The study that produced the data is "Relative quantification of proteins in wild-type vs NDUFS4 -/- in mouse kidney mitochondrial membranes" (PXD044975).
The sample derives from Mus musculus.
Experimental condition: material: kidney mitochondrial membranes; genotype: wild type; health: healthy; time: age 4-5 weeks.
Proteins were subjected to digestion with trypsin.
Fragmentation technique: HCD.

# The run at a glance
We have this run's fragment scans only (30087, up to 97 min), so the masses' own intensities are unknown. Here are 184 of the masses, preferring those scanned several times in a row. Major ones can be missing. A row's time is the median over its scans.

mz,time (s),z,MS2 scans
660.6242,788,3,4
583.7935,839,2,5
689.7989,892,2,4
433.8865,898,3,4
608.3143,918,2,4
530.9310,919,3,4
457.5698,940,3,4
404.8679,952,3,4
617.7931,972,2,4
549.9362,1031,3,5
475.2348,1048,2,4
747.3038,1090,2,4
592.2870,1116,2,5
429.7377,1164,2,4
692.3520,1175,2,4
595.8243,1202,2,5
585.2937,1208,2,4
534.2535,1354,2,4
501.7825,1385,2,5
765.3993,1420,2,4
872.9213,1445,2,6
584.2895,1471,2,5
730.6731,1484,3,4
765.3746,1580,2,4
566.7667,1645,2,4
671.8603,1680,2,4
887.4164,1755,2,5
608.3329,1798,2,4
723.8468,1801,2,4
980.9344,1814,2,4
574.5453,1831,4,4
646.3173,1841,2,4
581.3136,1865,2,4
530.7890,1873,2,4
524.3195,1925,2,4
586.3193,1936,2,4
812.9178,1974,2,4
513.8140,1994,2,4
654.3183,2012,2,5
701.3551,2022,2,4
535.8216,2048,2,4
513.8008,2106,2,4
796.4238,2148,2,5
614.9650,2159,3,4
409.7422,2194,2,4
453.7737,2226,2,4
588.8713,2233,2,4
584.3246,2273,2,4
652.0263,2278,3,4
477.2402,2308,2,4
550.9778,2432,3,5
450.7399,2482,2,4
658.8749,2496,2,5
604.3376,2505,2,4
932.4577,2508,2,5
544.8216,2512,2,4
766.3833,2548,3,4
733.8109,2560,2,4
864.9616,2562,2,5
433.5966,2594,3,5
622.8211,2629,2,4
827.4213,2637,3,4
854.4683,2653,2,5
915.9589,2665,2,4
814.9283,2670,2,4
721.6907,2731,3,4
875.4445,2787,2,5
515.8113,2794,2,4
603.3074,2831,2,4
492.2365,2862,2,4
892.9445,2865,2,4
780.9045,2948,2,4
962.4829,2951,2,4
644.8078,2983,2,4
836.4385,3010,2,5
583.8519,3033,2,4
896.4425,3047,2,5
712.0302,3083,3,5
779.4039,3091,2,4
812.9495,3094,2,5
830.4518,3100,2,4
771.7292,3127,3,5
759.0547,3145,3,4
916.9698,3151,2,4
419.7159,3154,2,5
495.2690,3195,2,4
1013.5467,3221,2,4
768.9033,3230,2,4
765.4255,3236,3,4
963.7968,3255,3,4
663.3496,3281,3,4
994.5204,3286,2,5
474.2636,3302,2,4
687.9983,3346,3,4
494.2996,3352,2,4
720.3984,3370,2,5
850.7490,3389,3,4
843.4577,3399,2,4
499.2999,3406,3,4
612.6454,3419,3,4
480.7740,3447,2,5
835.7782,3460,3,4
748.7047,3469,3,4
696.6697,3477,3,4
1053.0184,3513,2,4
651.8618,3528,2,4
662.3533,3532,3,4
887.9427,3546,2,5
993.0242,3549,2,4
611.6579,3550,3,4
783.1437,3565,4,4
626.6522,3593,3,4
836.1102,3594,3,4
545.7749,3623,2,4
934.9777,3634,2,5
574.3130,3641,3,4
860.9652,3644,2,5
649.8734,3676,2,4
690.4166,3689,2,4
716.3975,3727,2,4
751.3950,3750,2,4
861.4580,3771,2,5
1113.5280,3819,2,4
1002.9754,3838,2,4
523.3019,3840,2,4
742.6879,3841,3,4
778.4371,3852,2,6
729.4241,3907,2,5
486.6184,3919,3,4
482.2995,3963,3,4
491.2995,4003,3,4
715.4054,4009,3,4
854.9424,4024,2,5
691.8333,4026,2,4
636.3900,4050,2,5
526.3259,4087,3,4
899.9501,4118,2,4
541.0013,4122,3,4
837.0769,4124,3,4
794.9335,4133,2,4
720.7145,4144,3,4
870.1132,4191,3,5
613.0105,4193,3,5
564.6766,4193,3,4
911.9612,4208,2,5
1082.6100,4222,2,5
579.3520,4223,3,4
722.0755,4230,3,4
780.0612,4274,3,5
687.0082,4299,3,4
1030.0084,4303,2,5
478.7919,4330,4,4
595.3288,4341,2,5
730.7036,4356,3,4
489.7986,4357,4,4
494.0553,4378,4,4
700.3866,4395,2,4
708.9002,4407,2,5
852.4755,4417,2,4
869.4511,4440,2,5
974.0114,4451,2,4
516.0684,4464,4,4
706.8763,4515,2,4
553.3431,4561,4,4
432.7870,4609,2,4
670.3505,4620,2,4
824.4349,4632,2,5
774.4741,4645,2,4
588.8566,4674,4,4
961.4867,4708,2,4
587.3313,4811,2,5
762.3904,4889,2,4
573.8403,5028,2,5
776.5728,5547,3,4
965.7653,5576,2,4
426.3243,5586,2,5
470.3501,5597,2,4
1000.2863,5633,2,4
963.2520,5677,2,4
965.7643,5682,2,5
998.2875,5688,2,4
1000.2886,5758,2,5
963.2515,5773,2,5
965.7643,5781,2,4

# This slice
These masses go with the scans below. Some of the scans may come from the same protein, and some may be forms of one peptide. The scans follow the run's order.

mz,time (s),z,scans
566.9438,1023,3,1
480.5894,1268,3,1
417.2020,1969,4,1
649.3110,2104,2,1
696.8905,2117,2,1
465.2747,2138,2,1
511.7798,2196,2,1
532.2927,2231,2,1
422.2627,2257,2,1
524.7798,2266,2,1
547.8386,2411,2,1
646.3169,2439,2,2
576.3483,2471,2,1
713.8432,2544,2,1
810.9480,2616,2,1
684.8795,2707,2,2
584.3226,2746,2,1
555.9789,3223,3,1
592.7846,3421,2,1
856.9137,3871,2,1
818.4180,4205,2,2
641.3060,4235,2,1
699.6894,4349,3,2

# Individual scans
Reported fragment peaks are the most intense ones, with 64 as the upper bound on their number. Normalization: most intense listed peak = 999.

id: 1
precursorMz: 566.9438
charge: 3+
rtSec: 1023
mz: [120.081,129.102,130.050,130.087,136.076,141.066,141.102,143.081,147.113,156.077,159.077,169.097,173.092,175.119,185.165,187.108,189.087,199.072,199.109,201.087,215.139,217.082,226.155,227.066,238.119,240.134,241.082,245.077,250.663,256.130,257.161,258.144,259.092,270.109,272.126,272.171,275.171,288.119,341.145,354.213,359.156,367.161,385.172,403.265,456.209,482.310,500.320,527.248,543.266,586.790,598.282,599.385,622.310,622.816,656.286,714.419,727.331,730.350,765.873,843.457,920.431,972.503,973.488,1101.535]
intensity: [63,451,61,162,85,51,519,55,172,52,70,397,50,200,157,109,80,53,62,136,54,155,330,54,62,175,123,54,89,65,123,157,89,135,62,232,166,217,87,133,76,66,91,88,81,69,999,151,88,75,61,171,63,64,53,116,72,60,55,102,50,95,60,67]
First choice: APASEAAEEEDVPKQK
Estimated confidence: very strong, 99%
Source protein: Large ribosomal subunit protein bL12m (Mrpl12, Q9DB15)
Fragment ions:
y1 147.113
y2 275.171
y3 403.265
y4 500.320
y4^2+ 250.663
y5 599.385
y6 714.419
y7 843.457
y8 972.503
y9 1101.535
y10^2+ 586.790
y11^2+ 622.310
y13^2+ 730.350
y14^2+ 765.873
y15^3+ 543.266
b2 169.097
b3 240.134
b5 456.209
b6 527.248
b7 598.282
b8 727.331
y1-H2O 129.102
y1-NH3 130.087
y2-H2O 257.161
y2-NH3 258.144
y4-H2O 482.310
a2 141.102
int AS-H2O 141.066
int AA 143.081
int AS 159.077
int EA-CO 173.092
int SE-CO 189.087
int SE-H2O 199.072
int EA 201.087
int SE 217.082
int PK 226.155
int ED-H2O 227.066
int PAS-H2O 238.119
int EE-H2O 241.082
int ED 245.077
int PAS 256.130
int EE 259.092
int ASE-H2O 270.109
int EAA 272.126
int ASE 288.119
int PKQ 354.213
int ASEA 359.156
int PASE 385.172
y11^2+ isotope 622.816

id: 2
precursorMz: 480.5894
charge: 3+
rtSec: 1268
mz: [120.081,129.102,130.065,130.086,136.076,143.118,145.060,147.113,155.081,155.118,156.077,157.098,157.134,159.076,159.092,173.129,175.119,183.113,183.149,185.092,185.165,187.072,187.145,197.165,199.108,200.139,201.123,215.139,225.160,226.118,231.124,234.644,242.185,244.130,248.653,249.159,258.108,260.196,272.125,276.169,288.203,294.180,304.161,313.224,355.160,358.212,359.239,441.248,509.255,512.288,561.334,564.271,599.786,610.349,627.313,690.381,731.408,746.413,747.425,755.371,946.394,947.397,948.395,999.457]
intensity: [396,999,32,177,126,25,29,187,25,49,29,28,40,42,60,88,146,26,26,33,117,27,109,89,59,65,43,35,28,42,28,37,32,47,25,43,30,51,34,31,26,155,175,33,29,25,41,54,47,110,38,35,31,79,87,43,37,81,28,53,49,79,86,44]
First choice: KIAKDEGAN(deam)AFFK
Estimated confidence: very strong, 99%
Source protein: ADP/ATP translocase 1 (Slc25a4, P48962)
Fragment ions:
y1 147.113
y2 294.180
y3 441.248
y4 512.288
y5 627.313
y7 755.371
y10^2+ 564.271
y11^2+ 599.786
b2 242.185
b3 313.224
y1-H2O 129.102
y1-NH3 130.086
y2-H2O 276.169
b2-NH3 225.160
int EGA 258.108
immonium F 120.081

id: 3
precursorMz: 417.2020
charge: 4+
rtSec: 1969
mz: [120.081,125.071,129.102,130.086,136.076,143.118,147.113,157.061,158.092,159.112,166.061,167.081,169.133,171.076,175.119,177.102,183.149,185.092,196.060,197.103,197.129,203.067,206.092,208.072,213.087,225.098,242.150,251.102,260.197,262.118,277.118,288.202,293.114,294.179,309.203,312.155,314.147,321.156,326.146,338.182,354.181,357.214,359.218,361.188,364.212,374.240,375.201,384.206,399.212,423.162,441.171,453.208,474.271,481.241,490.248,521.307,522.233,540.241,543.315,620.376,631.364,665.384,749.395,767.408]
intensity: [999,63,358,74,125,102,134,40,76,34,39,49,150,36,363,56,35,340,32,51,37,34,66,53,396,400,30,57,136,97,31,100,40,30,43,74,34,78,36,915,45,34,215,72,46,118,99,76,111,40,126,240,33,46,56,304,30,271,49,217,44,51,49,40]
First choice: SHTDVKVPDFSDYR
Estimated confidence: very strong, 99%
Source protein: Cytochrome b-c1 complex subunit Rieske, mitochondrial (Uqcrfs1, Q9CR68)
Fragment ions:
y1 175.119
y2 338.182
y3 453.208
y12^3+ 481.241
b2 225.098
b3 326.146
b4 441.171
b5 540.241
b7 767.408
b7^2+ 384.206
b9^2+ 490.248
y1-NH3 158.092
y2-NH3 321.156
b4-H2O 423.162
b5-H2O 522.233
b7-H2O 749.395
b7-H2O^2+ 375.201
a2 197.103
int VP-CO 169.133
int PD-CO 185.092
int VP 197.129
int SD 203.067
int PD 213.087
int VPD 312.155
immonium F 120.081
immonium Y 136.076

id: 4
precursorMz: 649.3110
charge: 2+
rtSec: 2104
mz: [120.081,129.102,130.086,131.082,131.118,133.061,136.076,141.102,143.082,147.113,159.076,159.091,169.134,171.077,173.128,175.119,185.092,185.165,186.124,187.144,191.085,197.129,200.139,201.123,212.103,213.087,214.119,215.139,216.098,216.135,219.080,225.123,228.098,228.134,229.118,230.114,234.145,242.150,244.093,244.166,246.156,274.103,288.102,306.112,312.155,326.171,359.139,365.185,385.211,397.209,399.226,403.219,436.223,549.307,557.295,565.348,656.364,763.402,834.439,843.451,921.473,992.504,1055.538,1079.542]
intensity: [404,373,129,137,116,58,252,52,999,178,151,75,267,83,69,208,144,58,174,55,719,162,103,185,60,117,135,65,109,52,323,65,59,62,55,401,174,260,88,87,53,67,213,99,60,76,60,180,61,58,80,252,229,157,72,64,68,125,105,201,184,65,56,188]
First choice: SMSASADVLAMSK
Estimated confidence: very strong, 99%
Source protein: Cytochrome b-c1 complex subunit Rieske, mitochondrial (Uqcrfs1, Q9CR68)
Fragment ions:
y1 147.113
y2 234.145
y3 365.185
y4 436.223
y5 549.307
y7 763.402
y8 834.439
y9 921.473
y10 992.504
y11 1079.542
b2 219.080
b3 306.112
y1-H2O 129.102
y1-NH3 130.086
y2-H2O 216.135
b3-H2O 288.102
b4-H2O 359.139
a2 191.085
int ASA-H2O 212.103
int ASA 230.114
int SAD 274.103
int ADVL 399.226

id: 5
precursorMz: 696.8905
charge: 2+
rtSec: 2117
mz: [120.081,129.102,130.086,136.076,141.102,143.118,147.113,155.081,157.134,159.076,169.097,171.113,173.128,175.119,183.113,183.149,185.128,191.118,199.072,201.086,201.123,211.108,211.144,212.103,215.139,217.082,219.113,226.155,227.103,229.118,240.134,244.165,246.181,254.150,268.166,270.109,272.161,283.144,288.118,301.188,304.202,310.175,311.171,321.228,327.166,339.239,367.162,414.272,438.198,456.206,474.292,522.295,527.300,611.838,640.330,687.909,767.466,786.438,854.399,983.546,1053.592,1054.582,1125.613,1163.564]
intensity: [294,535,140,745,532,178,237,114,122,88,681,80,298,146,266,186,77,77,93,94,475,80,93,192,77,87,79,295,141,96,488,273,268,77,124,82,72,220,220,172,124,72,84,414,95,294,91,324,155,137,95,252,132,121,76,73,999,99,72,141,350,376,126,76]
First choice: AVPAASEPPVLDVK
Estimated confidence: very strong, 99%
Source protein: Cytochrome b-c1 complex subunit Rieske, mitochondrial (Uqcrfs1, Q9CR68)
Fragment ions:
y1 147.113
y2 246.181
y4 474.292
y7 767.466
y9 983.546
y10 1054.582
y11 1125.613
y12^2+ 611.838
b2 171.113
b3 268.166
y1-H2O 129.102
y1-NH3 130.086
a2 143.118
int PAA 240.134
int ASE-H2O 270.109
int ASE 288.118
int PAAS 327.166
int PAASE 456.206
int PPVLD 522.295

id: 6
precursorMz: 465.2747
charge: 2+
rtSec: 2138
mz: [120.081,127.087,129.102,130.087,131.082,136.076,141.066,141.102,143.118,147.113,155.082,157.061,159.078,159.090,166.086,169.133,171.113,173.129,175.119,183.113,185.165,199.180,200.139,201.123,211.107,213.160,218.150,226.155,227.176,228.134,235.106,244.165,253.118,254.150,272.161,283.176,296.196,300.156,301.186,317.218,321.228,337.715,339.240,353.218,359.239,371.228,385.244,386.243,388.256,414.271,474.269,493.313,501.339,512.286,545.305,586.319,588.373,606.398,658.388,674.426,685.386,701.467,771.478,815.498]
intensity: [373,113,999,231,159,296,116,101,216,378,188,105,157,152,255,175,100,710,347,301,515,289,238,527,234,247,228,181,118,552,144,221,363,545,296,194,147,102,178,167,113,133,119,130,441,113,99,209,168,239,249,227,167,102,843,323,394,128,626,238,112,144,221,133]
First choice: GTILADIAR
Estimated confidence: very strong, 99%
Source protein: Acyl-CoA dehydrogenase family member 10 (Acad10, Q8K370)
Fragment ions:
y1 175.119
y3 359.239
y4 474.269
y5 545.305
y6 658.388
y7 771.478
y7^2+ 386.243
b2 159.078
b3 272.161
b4 385.244
b2-H2O 141.066
b3-H2O 254.150
a2 131.082
a3 244.165
int LAD 300.156

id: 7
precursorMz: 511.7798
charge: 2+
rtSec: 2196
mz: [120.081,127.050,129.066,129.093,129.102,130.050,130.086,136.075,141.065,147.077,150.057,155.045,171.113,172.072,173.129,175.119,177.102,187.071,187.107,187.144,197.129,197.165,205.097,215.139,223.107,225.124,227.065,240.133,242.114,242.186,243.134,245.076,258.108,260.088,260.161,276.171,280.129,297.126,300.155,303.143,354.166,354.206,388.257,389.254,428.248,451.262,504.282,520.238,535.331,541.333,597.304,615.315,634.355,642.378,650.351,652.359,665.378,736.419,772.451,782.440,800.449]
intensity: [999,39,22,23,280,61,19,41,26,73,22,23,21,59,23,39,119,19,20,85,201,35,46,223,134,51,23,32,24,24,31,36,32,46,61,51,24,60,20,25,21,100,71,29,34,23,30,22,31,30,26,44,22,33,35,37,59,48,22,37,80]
First choice: KLDALTTGFG
Estimated confidence: strong, 90%
Source protein: Trifunctional enzyme subunit alpha, mitochondrial (Hadha, Q8BMS1)
Fragment ions:
y2 223.107
y3 280.129
b2 242.186
b4 428.248
b5 541.333
b6 642.378
b8 800.449
y2-H2O 205.097
b8-H2O 782.440
a8 772.451
int LDA 300.155
immonium F 120.081

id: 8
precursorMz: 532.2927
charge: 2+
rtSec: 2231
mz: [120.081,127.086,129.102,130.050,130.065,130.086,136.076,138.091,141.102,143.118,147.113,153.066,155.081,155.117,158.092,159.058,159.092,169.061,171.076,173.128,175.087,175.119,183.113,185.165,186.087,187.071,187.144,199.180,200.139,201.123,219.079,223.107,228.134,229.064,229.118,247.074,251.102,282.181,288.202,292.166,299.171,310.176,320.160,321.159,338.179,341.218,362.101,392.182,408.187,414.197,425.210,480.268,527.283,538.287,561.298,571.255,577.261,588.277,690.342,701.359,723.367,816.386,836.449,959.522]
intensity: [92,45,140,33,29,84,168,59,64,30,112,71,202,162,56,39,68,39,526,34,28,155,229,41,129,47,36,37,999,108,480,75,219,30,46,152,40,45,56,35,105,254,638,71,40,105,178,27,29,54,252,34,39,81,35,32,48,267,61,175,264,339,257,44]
First choice: NLIGQLDYK
Estimated confidence: very strong, 99%
Source protein: Trifunctional enzyme subunit alpha, mitochondrial (Hadha, Q8BMS1)
Fragment ions:
y1 147.113
y2 310.176
y4 538.287
y6 723.367
y7 836.449
b2 228.134
b3 341.218
y1-H2O 129.102
y1-NH3 130.086
y2-H2O 292.166
a2 200.139
int IGQ 299.171
int LDY 392.182
int GQLD 414.197
immonium Y 136.076

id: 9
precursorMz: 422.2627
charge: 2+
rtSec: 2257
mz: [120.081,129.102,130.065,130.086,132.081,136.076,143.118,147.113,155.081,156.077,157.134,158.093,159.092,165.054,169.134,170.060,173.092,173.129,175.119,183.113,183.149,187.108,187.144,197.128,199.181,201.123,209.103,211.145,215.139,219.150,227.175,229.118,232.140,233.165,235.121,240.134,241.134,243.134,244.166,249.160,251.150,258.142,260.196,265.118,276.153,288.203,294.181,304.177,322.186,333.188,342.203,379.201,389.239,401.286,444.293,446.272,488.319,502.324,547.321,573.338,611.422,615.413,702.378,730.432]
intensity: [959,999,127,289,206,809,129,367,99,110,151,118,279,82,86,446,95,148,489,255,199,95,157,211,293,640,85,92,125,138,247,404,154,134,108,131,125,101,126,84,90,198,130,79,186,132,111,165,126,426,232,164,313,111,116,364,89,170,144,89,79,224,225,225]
First choice: LDLLLEK
Estimated confidence: strong, 90%
Fragment ions:
y1 147.113
y2 276.153
y3 389.239
y4 502.324
y5 615.413
y6 730.432
b2 229.118
b3 342.203
y1-H2O 129.102
y1-NH3 130.086
y2-H2O 258.142
a2 201.123

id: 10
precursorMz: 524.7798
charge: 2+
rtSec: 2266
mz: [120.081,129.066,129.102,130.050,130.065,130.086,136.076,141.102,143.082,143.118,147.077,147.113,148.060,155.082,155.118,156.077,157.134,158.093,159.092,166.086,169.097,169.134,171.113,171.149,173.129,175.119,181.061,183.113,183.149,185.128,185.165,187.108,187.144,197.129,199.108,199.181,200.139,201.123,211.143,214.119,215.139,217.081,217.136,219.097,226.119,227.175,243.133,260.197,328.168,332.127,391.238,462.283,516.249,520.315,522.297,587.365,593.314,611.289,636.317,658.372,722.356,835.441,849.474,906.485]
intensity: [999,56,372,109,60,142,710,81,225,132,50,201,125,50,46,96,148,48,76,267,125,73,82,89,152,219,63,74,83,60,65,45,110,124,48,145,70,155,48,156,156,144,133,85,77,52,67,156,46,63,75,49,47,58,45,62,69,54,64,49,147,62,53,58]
First choice: AAALEMAMIK
Estimated confidence: very strong, 99%
Source protein: a variant or close relative of Acyl-CoA dehydrogenase family member 10 (Acad10, Q8K370)
Fragment ions:
y1 147.113
y2 260.197
y3 391.238
y5 593.314
y6 722.356
y7 835.441
y8 906.485
b2 143.082
b3 214.119
y1-H2O 129.102
y1-NH3 130.086

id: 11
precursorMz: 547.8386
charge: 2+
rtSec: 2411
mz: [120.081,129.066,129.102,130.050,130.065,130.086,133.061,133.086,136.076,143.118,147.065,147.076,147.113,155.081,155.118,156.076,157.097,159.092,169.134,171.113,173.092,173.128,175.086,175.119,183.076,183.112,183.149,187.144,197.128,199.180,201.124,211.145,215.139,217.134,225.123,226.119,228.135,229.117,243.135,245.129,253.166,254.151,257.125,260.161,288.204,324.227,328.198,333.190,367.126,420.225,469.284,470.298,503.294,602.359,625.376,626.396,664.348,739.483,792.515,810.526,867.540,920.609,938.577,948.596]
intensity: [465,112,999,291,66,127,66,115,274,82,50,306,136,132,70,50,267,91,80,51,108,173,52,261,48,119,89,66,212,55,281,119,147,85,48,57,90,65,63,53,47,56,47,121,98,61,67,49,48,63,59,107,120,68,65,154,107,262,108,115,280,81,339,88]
First choice: GVAGALRPLLQ
Estimated confidence: very strong, 99%
Source protein: Cytochrome b-c1 complex subunit Rieske, mitochondrial (Uqcrfs1, Q9CR68)
Fragment ions:
y1 147.076
y2 260.161
y4 470.298
y5 626.396
y6 739.483
y7 810.526
y8 867.540
y9 938.577
b2 157.097
b3 228.135
b7 625.376
b10 948.596
y1-H2O 129.066
y1-NH3 130.050
y2-NH3 243.135
a2 129.102
a10 920.609
int VA-CO 143.118
int VA 171.113
int PL-CO 183.149
int PL 211.145
int PLL 324.227

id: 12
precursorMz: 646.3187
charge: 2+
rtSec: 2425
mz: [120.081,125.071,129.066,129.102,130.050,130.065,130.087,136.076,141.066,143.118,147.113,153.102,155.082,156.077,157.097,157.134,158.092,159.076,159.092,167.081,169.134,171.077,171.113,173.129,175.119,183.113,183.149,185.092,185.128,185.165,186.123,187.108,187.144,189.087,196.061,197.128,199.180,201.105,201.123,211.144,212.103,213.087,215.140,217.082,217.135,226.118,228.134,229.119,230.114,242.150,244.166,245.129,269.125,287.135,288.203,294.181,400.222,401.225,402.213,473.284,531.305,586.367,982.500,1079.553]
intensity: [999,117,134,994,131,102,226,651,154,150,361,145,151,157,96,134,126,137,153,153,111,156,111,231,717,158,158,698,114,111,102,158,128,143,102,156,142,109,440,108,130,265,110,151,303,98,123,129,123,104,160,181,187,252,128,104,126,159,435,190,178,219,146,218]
First choice: DPPGGFAEVQFK
Estimated confidence: weak, 60%
Source protein: a variant or close relative of Acyl-CoA dehydrogenase family member 10 (Acad10, Q8K370), if the peptide is right
Fragment ions:
y1 147.113
y2 294.181
y9 982.500
y10 1079.553
b2 213.087
y1-H2O 129.102
y1-NH3 130.087
a2 185.092
int PGG 212.103
immonium F 120.081

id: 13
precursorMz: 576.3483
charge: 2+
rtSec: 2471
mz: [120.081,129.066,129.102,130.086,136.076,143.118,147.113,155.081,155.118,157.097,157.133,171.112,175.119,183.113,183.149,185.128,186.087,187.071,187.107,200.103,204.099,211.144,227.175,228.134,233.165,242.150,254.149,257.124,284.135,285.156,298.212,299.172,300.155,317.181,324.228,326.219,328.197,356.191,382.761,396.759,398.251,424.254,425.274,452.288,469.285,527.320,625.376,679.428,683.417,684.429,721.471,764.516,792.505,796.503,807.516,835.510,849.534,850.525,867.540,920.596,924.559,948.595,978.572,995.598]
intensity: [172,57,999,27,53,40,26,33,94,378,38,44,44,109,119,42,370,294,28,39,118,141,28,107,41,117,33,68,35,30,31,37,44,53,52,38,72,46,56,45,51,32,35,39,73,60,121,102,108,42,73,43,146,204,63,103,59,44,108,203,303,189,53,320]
Against scan 11, this peptide measures about 57.02 Da heavier. Shared peaks include scan 11's b2, b3, b7 and b10. Moved by the same mass: scan 11's y1 to 204.099 (y2 here), y2 to 317.181 (y3 here), y4 to 527.320 (y5 here), y5 to 683.417 (y6 here), y6 to 796.503 (y7 here).
First choice: GVAGALRPLLQG
Estimated confidence: very strong, 99%
Source protein: Cytochrome b-c1 complex subunit Rieske, mitochondrial (Uqcrfs1, Q9CR68)
Fragment ions:
y2 204.099
y3 317.181
y5 527.320
y6 683.417
y7 796.503
y8 867.540
y9 924.559
y10 995.598
b2 157.097
b3 228.134
b4 285.156
b5 356.191
b7 625.376
b9 835.510
b10 948.595
y2-H2O 186.087
y2-NH3 187.071
y3-H2O 299.172
y3-NH3 300.155
y8-NH3 850.525
y10-NH3 978.572
a2 129.102
a5 328.197
a9 807.516
a10 920.596
int AG 129.066
int VA-CO 143.118
int AL-CO 157.133
int VA 171.112
int PL-CO 183.149
int AL 185.128
int AGA 200.103
int PL 211.144
int LL 227.175
int LQ 242.150
int PLL 324.228
int GALR 398.251
int PLLQ 452.288

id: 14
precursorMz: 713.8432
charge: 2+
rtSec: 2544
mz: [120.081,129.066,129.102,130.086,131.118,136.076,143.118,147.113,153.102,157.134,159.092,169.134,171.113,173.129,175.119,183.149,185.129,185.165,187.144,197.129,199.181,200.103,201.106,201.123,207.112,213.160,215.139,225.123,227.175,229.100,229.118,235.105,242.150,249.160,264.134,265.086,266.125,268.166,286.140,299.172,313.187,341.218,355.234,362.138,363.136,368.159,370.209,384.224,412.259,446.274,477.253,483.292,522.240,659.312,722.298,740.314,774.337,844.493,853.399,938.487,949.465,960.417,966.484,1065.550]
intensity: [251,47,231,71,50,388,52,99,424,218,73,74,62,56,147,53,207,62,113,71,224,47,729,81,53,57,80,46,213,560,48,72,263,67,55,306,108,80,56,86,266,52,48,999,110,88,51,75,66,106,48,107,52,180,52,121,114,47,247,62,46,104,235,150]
First choice: HQQQSMLLVPMD
Estimated confidence: very strong, 99%
Source protein: Acyl-CoA dehydrogenase family member 10 (Acad10, Q8K370)
Fragment ions:
y2 265.086
y3 362.138
b2 266.125
b4 522.240
b6 740.314
b7 853.399
b8 966.484
b9 1065.550
b6-H2O 722.298
a8 938.487

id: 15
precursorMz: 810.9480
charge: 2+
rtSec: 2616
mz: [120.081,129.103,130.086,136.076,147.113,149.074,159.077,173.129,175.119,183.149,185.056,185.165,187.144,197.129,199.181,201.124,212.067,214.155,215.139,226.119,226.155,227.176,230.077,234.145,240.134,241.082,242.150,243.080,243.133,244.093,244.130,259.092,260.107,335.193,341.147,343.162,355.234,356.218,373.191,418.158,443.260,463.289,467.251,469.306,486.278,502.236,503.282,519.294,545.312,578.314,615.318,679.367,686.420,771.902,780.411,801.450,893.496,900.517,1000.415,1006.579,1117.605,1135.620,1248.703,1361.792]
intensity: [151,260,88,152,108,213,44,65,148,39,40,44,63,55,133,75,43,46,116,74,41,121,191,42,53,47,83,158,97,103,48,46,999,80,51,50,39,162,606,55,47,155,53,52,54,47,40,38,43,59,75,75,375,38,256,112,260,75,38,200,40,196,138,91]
First choice: MQLLEIITTDKTSK
Estimated confidence: very strong, 99%
Source protein: Trifunctional enzyme subunit alpha, mitochondrial (Hadha, Q8BMS1)
Fragment ions:
y1 147.113
y2 234.145
y3 335.193
y4 463.289
y5 578.314
y6 679.367
y7 780.411
y8 893.496
y9 1006.579
y10 1135.620
y11 1248.703
y12 1361.792
b2 260.107
b3 373.191
b4 486.278
b5 615.318
y1-H2O 129.103
y1-NH3 130.086
y10-H2O 1117.605
b2-NH3 243.080
int IT-CO 187.144
int IT-H2O 197.129
int LL-CO 199.181
int QL-CO 214.155
int IT 215.139
int LL 227.176
int QL 242.150
int LE 243.133
int DK 244.130
int QLL 355.234
int LLE 356.218
int LLEI 469.306

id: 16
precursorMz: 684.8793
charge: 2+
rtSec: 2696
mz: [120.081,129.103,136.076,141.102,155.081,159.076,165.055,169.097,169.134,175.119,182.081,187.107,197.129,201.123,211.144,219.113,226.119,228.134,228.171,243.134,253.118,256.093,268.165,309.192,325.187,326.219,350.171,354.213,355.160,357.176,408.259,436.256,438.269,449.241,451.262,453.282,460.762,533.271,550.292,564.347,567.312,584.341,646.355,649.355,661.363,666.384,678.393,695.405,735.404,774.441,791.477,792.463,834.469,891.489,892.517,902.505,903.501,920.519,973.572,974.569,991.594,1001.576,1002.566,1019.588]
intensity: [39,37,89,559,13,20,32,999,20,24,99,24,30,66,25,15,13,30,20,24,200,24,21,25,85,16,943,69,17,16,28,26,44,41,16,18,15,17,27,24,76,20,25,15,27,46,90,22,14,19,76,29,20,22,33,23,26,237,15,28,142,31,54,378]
First choice: KGPAPLNLEVPAY
Estimated confidence: very strong, 99%
Source protein: Cytochrome b-c1 complex subunit Rieske, mitochondrial (Uqcrfs1, Q9CR68)
Fragment ions:
y1 182.081
y2 253.118
y3 350.171
y4 449.241
b4 354.213
b5 451.262
b6 564.347
b7 678.393
b8 791.477
b9 920.519
b9^2+ 460.762
b10 1019.588
b2-NH3 169.097
b7-NH3 661.363
b9-H2O 902.505
b9-NH3 903.501
b10-H2O 1001.576
b10-NH3 1002.566
a4 326.219
a10 991.594
int GP 155.081
int VP-CO 169.134
int VP 197.129
int PL 211.144
int GPA 226.119
int LN 228.134
int LE 243.134
int VPA 268.165
int PLN 325.187
int NLE 357.176
int PLNL 438.269
int PLNLE 567.312
int PLNLEV 666.384
immonium Y 136.076

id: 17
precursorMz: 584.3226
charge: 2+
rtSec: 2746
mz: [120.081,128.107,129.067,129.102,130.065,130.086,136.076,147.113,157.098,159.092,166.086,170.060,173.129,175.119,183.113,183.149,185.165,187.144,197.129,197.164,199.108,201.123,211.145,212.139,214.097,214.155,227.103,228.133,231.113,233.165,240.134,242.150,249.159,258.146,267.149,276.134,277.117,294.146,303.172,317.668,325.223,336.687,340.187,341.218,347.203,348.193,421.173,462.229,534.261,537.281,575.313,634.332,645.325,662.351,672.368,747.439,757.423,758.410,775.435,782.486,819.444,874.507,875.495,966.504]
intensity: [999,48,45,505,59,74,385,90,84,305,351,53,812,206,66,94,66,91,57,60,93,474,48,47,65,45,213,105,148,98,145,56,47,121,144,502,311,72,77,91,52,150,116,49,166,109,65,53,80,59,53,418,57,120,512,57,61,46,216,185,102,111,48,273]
First choice: KLYEQLVQF
Estimated confidence: very strong, 99%
Source protein: Acyl-CoA dehydrogenase family member 10 (Acad10, Q8K370)
Fragment ions:
y1 166.086
y2 294.146
b5 662.351
b6 775.435
b7 874.507
y2-H2O 276.134
y2-NH3 277.117
b5-NH3 645.325
b6-H2O 757.423
b6-NH3 758.410
a6 747.439
int QLV 341.218
int YEQ 421.173
immonium F 120.081
immonium Y 136.076

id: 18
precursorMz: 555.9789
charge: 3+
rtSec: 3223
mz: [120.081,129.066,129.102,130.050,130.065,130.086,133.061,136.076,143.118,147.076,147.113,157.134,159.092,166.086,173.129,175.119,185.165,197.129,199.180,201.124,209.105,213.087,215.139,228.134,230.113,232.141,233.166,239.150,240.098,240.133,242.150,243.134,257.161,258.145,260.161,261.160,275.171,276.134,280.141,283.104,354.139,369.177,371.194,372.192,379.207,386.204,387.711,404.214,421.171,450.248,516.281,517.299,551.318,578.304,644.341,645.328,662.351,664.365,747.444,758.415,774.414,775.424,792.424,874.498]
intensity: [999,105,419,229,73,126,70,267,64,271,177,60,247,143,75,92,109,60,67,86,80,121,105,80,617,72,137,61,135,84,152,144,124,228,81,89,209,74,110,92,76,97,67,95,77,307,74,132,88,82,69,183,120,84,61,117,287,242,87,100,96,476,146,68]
Compared with scan 17, the neutral mass is about 498.28 Da heavier. Recurring here: that scan's b5 and b7. Shifted by that mass: scan 17's y1 to 664.365 (y5 here), y2 to 792.424 (y6 here).
First choice: KLYEQLVQFIEQK
Estimated confidence: very strong, 99%
Source protein: Acyl-CoA dehydrogenase family member 10 (Acad10, Q8K370)
Fragment ions:
y1 147.113
y2 275.171
y3 404.214
y4 517.299
y5 664.365
y6 792.424
b5 662.351
b7 874.498
y1-H2O 129.102
y1-NH3 130.086
y2-H2O 257.161
y2-NH3 258.145
y3-H2O 386.204
y6-H2O 774.414
y6-H2O^2+ 387.711
b4-H2O 516.281
b5-H2O 644.341
b5-NH3 645.328
b6-NH3 758.415
int IE-CO 215.139
int VQ 228.134
int FI-CO 233.166
int QL 242.150
int IE 243.134
int FI 261.160
int QF 276.134
int EQL 371.194
int YEQ 421.171
immonium F 120.081
immonium Y 136.076

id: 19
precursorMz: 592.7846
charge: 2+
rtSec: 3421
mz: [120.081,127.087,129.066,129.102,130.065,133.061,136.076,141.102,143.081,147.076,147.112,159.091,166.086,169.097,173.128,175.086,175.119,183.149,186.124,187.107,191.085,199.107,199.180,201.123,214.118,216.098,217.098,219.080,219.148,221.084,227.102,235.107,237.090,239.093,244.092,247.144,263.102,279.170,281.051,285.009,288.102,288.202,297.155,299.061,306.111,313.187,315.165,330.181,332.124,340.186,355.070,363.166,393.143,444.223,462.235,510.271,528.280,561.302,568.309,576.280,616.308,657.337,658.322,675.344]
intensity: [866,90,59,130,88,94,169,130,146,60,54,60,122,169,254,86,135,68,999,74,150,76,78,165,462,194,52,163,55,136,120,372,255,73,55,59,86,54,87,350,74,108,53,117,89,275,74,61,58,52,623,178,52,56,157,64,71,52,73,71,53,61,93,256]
First choice: NVVSQFVSSMS
Estimated confidence: very strong, 99%
Source protein: Cytochrome b-c1 complex subunit Rieske, mitochondrial (Uqcrfs1, Q9CR68)
Fragment ions:
y2 237.090
b2 214.118
b3 313.187
b5 528.280
b6 675.344
y2-H2O 219.080
y3-H2O 306.111
y4-H2O 393.143
b5-H2O 510.271
b6-H2O 657.337
b6-NH3 658.322
a2 186.124
int VSQ-H2O 297.155
int VSQ 315.165
int SQF 363.166
int VSQF 462.235
immonium F 120.081

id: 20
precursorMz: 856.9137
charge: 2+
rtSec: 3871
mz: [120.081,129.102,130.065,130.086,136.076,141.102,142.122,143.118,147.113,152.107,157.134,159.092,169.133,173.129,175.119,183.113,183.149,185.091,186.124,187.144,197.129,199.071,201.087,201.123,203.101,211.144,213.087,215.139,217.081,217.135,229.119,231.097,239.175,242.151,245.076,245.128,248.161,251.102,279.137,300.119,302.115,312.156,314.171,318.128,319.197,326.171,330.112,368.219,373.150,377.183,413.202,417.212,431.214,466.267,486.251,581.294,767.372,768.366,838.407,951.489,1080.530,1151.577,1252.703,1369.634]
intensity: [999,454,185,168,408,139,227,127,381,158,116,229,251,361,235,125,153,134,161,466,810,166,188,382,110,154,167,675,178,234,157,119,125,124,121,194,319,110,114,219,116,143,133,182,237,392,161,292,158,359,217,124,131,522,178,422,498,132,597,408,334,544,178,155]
First choice: LTESMAELAWDFATK
Estimated confidence: very strong, 99%
Source protein: Acyl-CoA dehydrogenase family member 10 (Acad10, Q8K370)
Fragment ions:
y1 147.113
y2 248.161
y3 319.197
y4 466.267
y5 581.294
y6 767.372
y7 838.407
y8 951.489
y9 1080.530
y10 1151.577
y12 1369.634
b2 215.139
b4 431.214
y1-H2O 129.102
y1-NH3 130.086
b2-H2O 197.129
b3-H2O 326.171
b4-H2O 413.202
a2 187.144
int ES-H2O 199.071
int AE 201.087
int TE-CO 203.101
int TE-H2O 213.087
int ES 217.081
int TE 231.097
int TES-H2O 300.119
int WD 302.115
int AEL 314.171
int TES 318.128
int AWD 373.150
immonium F 120.081
immonium W 159.092

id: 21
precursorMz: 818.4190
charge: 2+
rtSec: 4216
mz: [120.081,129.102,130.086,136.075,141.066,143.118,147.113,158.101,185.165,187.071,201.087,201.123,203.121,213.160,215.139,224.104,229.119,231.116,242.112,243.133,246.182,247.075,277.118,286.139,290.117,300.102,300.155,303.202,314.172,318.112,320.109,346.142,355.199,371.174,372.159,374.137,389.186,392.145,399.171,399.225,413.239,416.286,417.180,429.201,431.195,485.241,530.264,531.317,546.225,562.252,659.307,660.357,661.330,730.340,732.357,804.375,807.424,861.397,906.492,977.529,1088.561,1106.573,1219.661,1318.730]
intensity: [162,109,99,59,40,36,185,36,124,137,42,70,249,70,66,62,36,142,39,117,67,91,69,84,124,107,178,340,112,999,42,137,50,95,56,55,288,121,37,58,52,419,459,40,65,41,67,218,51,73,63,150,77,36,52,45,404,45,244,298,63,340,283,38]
First choice: ADMVIEAVFEDLGVK
Estimated confidence: very strong, 99%
Source protein: Trifunctional enzyme subunit alpha, mitochondrial (Hadha, Q8BMS1)
Fragment ions:
y1 147.113
y2 246.182
y3 303.202
y4 416.286
y5 531.317
y6 660.357
y7 807.424
y8 906.492
y9 977.529
y10 1106.573
y11 1219.661
y12 1318.730
b2 187.071
b3 318.112
b4 417.180
b5 530.264
b6 659.307
b7 730.340
y1-H2O 129.102
y1-NH3 130.086
y10-H2O 1088.561
b3-H2O 300.102
b4-H2O 399.171
a3 290.117
a4 389.186
int VI-CO 185.165
int EA 201.087
int DL-CO 201.123
int MV-CO 203.121
int VI 213.160
int IE-CO 215.139
int DL 229.119
int MV 231.116
int IE 243.133
int DM 247.075
int FE 277.118
int DLG 286.139
int EAV 300.155
int IEA 314.172
int DMV 346.142
int FED-H2O 374.137
int FED 392.145
int VIEA 413.239
immonium F 120.081

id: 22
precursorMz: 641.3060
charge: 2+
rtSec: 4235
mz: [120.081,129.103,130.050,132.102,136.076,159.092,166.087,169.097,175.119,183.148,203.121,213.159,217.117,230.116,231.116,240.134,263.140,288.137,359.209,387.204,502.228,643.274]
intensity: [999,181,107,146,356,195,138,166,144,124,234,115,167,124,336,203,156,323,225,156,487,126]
First choice: MVGVPAAFDMML
Estimated confidence: strong, 85%
Source protein: Trifunctional enzyme subunit alpha, mitochondrial (Hadha, Q8BMS1)
Fragment ions:
y1 132.102
y2 263.140
b2 231.116
b3 288.137
b4 387.204
a2 203.121
a4 359.209
int PA 169.097
int PAA 240.134
int PAAFD 502.228
immonium F 120.081

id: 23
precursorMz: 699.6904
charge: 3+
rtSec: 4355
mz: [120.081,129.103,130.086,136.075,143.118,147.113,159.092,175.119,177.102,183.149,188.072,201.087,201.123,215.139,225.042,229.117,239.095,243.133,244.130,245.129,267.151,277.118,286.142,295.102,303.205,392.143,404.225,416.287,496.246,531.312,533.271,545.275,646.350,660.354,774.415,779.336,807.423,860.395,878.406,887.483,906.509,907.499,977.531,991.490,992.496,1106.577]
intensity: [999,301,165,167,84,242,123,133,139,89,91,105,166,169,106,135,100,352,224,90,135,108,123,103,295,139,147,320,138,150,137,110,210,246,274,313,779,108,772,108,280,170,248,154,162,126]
Compared with scan 21, the neutral mass is about 461.23 Da heavier. Shared peaks include scan 21's y1, y3, y4, y5, y6, y7, y9 and y10. Moved by the same mass: that scan's b3 to 779.336 (b7 here), b4 to 878.406 (b8 here), b5 to 991.490 (b9 here).
First choice: GFEKADMVIEAVFEDLGVK
Estimated confidence: very strong, 99%
Source protein: Trifunctional enzyme subunit alpha, mitochondrial (Hadha, Q8BMS1)
Fragment ions:
y1 147.113
y3 303.205
y4 416.287
y5 531.312
y6 660.354
y7 807.423
y9 977.531
y10 1106.577
b5 533.271
b7 779.336
b8 878.406
b9 991.490
b9^2+ 496.246
y1-H2O 129.103
y1-NH3 130.086
y10-NH3^2+ 545.275
b8-H2O 860.395
a2 177.102
int EA 201.087
int DL-CO 201.123
int IE-CO 215.139
int DL 229.117
int IE 243.133
int FE 277.118
int DLG 286.142
int FED 392.143
immonium F 120.081
b9 isotope 992.496

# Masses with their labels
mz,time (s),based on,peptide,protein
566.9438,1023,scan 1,APASEAAEEEDVPKQK,Mrpl12
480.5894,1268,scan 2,KIAKDEGAN(deam)AFFK,Slc25a4
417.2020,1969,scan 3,SHTDVKVPDFSDYR,Uqcrfs1
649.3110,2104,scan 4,SMSASADVLAMSK,Uqcrfs1
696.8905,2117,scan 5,AVPAASEPPVLDVK,Uqcrfs1
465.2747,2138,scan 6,GTILADIAR,Acad10
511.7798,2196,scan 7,KLDALTTGFG,Hadha
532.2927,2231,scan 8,NLIGQLDYK,Hadha
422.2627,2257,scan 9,LDLLLEK,-
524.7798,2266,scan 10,AAALEMAMIK,a variant or close relative of Acad10
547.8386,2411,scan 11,GVAGALRPLLQ,Uqcrfs1
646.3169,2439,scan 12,DPPGGFAEVQFK (uncertain),"a variant or close relative of Acad10, if the peptide is right"
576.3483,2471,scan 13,GVAGALRPLLQG,Uqcrfs1
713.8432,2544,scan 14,HQQQSMLLVPMD,Acad10
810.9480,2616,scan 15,MQLLEIITTDKTSK,Hadha
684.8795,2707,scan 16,KGPAPLNLEVPAY,Uqcrfs1
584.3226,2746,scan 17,KLYEQLVQF,Acad10
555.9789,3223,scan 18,KLYEQLVQFIEQK,Acad10
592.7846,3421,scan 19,NVVSQFVSSMS,Uqcrfs1
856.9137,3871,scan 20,LTESMAELAWDFATK,Acad10
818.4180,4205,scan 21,ADMVIEAVFEDLGVK,Hadha
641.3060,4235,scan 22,MVGVPAAFDMML,Hadha
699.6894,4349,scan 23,GFEKADMVIEAVFEDLGVK,Hadha

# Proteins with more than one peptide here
- Scans 3, 4, 5, 11, 13, 16 and 19: 7 peptides of Cytochrome b-c1 complex subunit Rieske, mitochondrial (Uqcrfs1, Q9CR68). These scans cover residues 21-46, 79-92, 131-151 and 251-263 of its 274 residues.
- Scans 6, 10, 14, 17, 18 and 20: 6 peptides of Acyl-CoA dehydrogenase family member 10 (Acad10, Q8K370) or of its close relatives. Scan 12 may belong here too.
- Scans 7, 8, 15, 21, 22 and 23: 6 peptides of Trifunctional enzyme subunit alpha, mitochondrial (Hadha, Q8BMS1). These scans cover residues 191-202, 428-455, 506-519 and 570-579 of its 763 residues.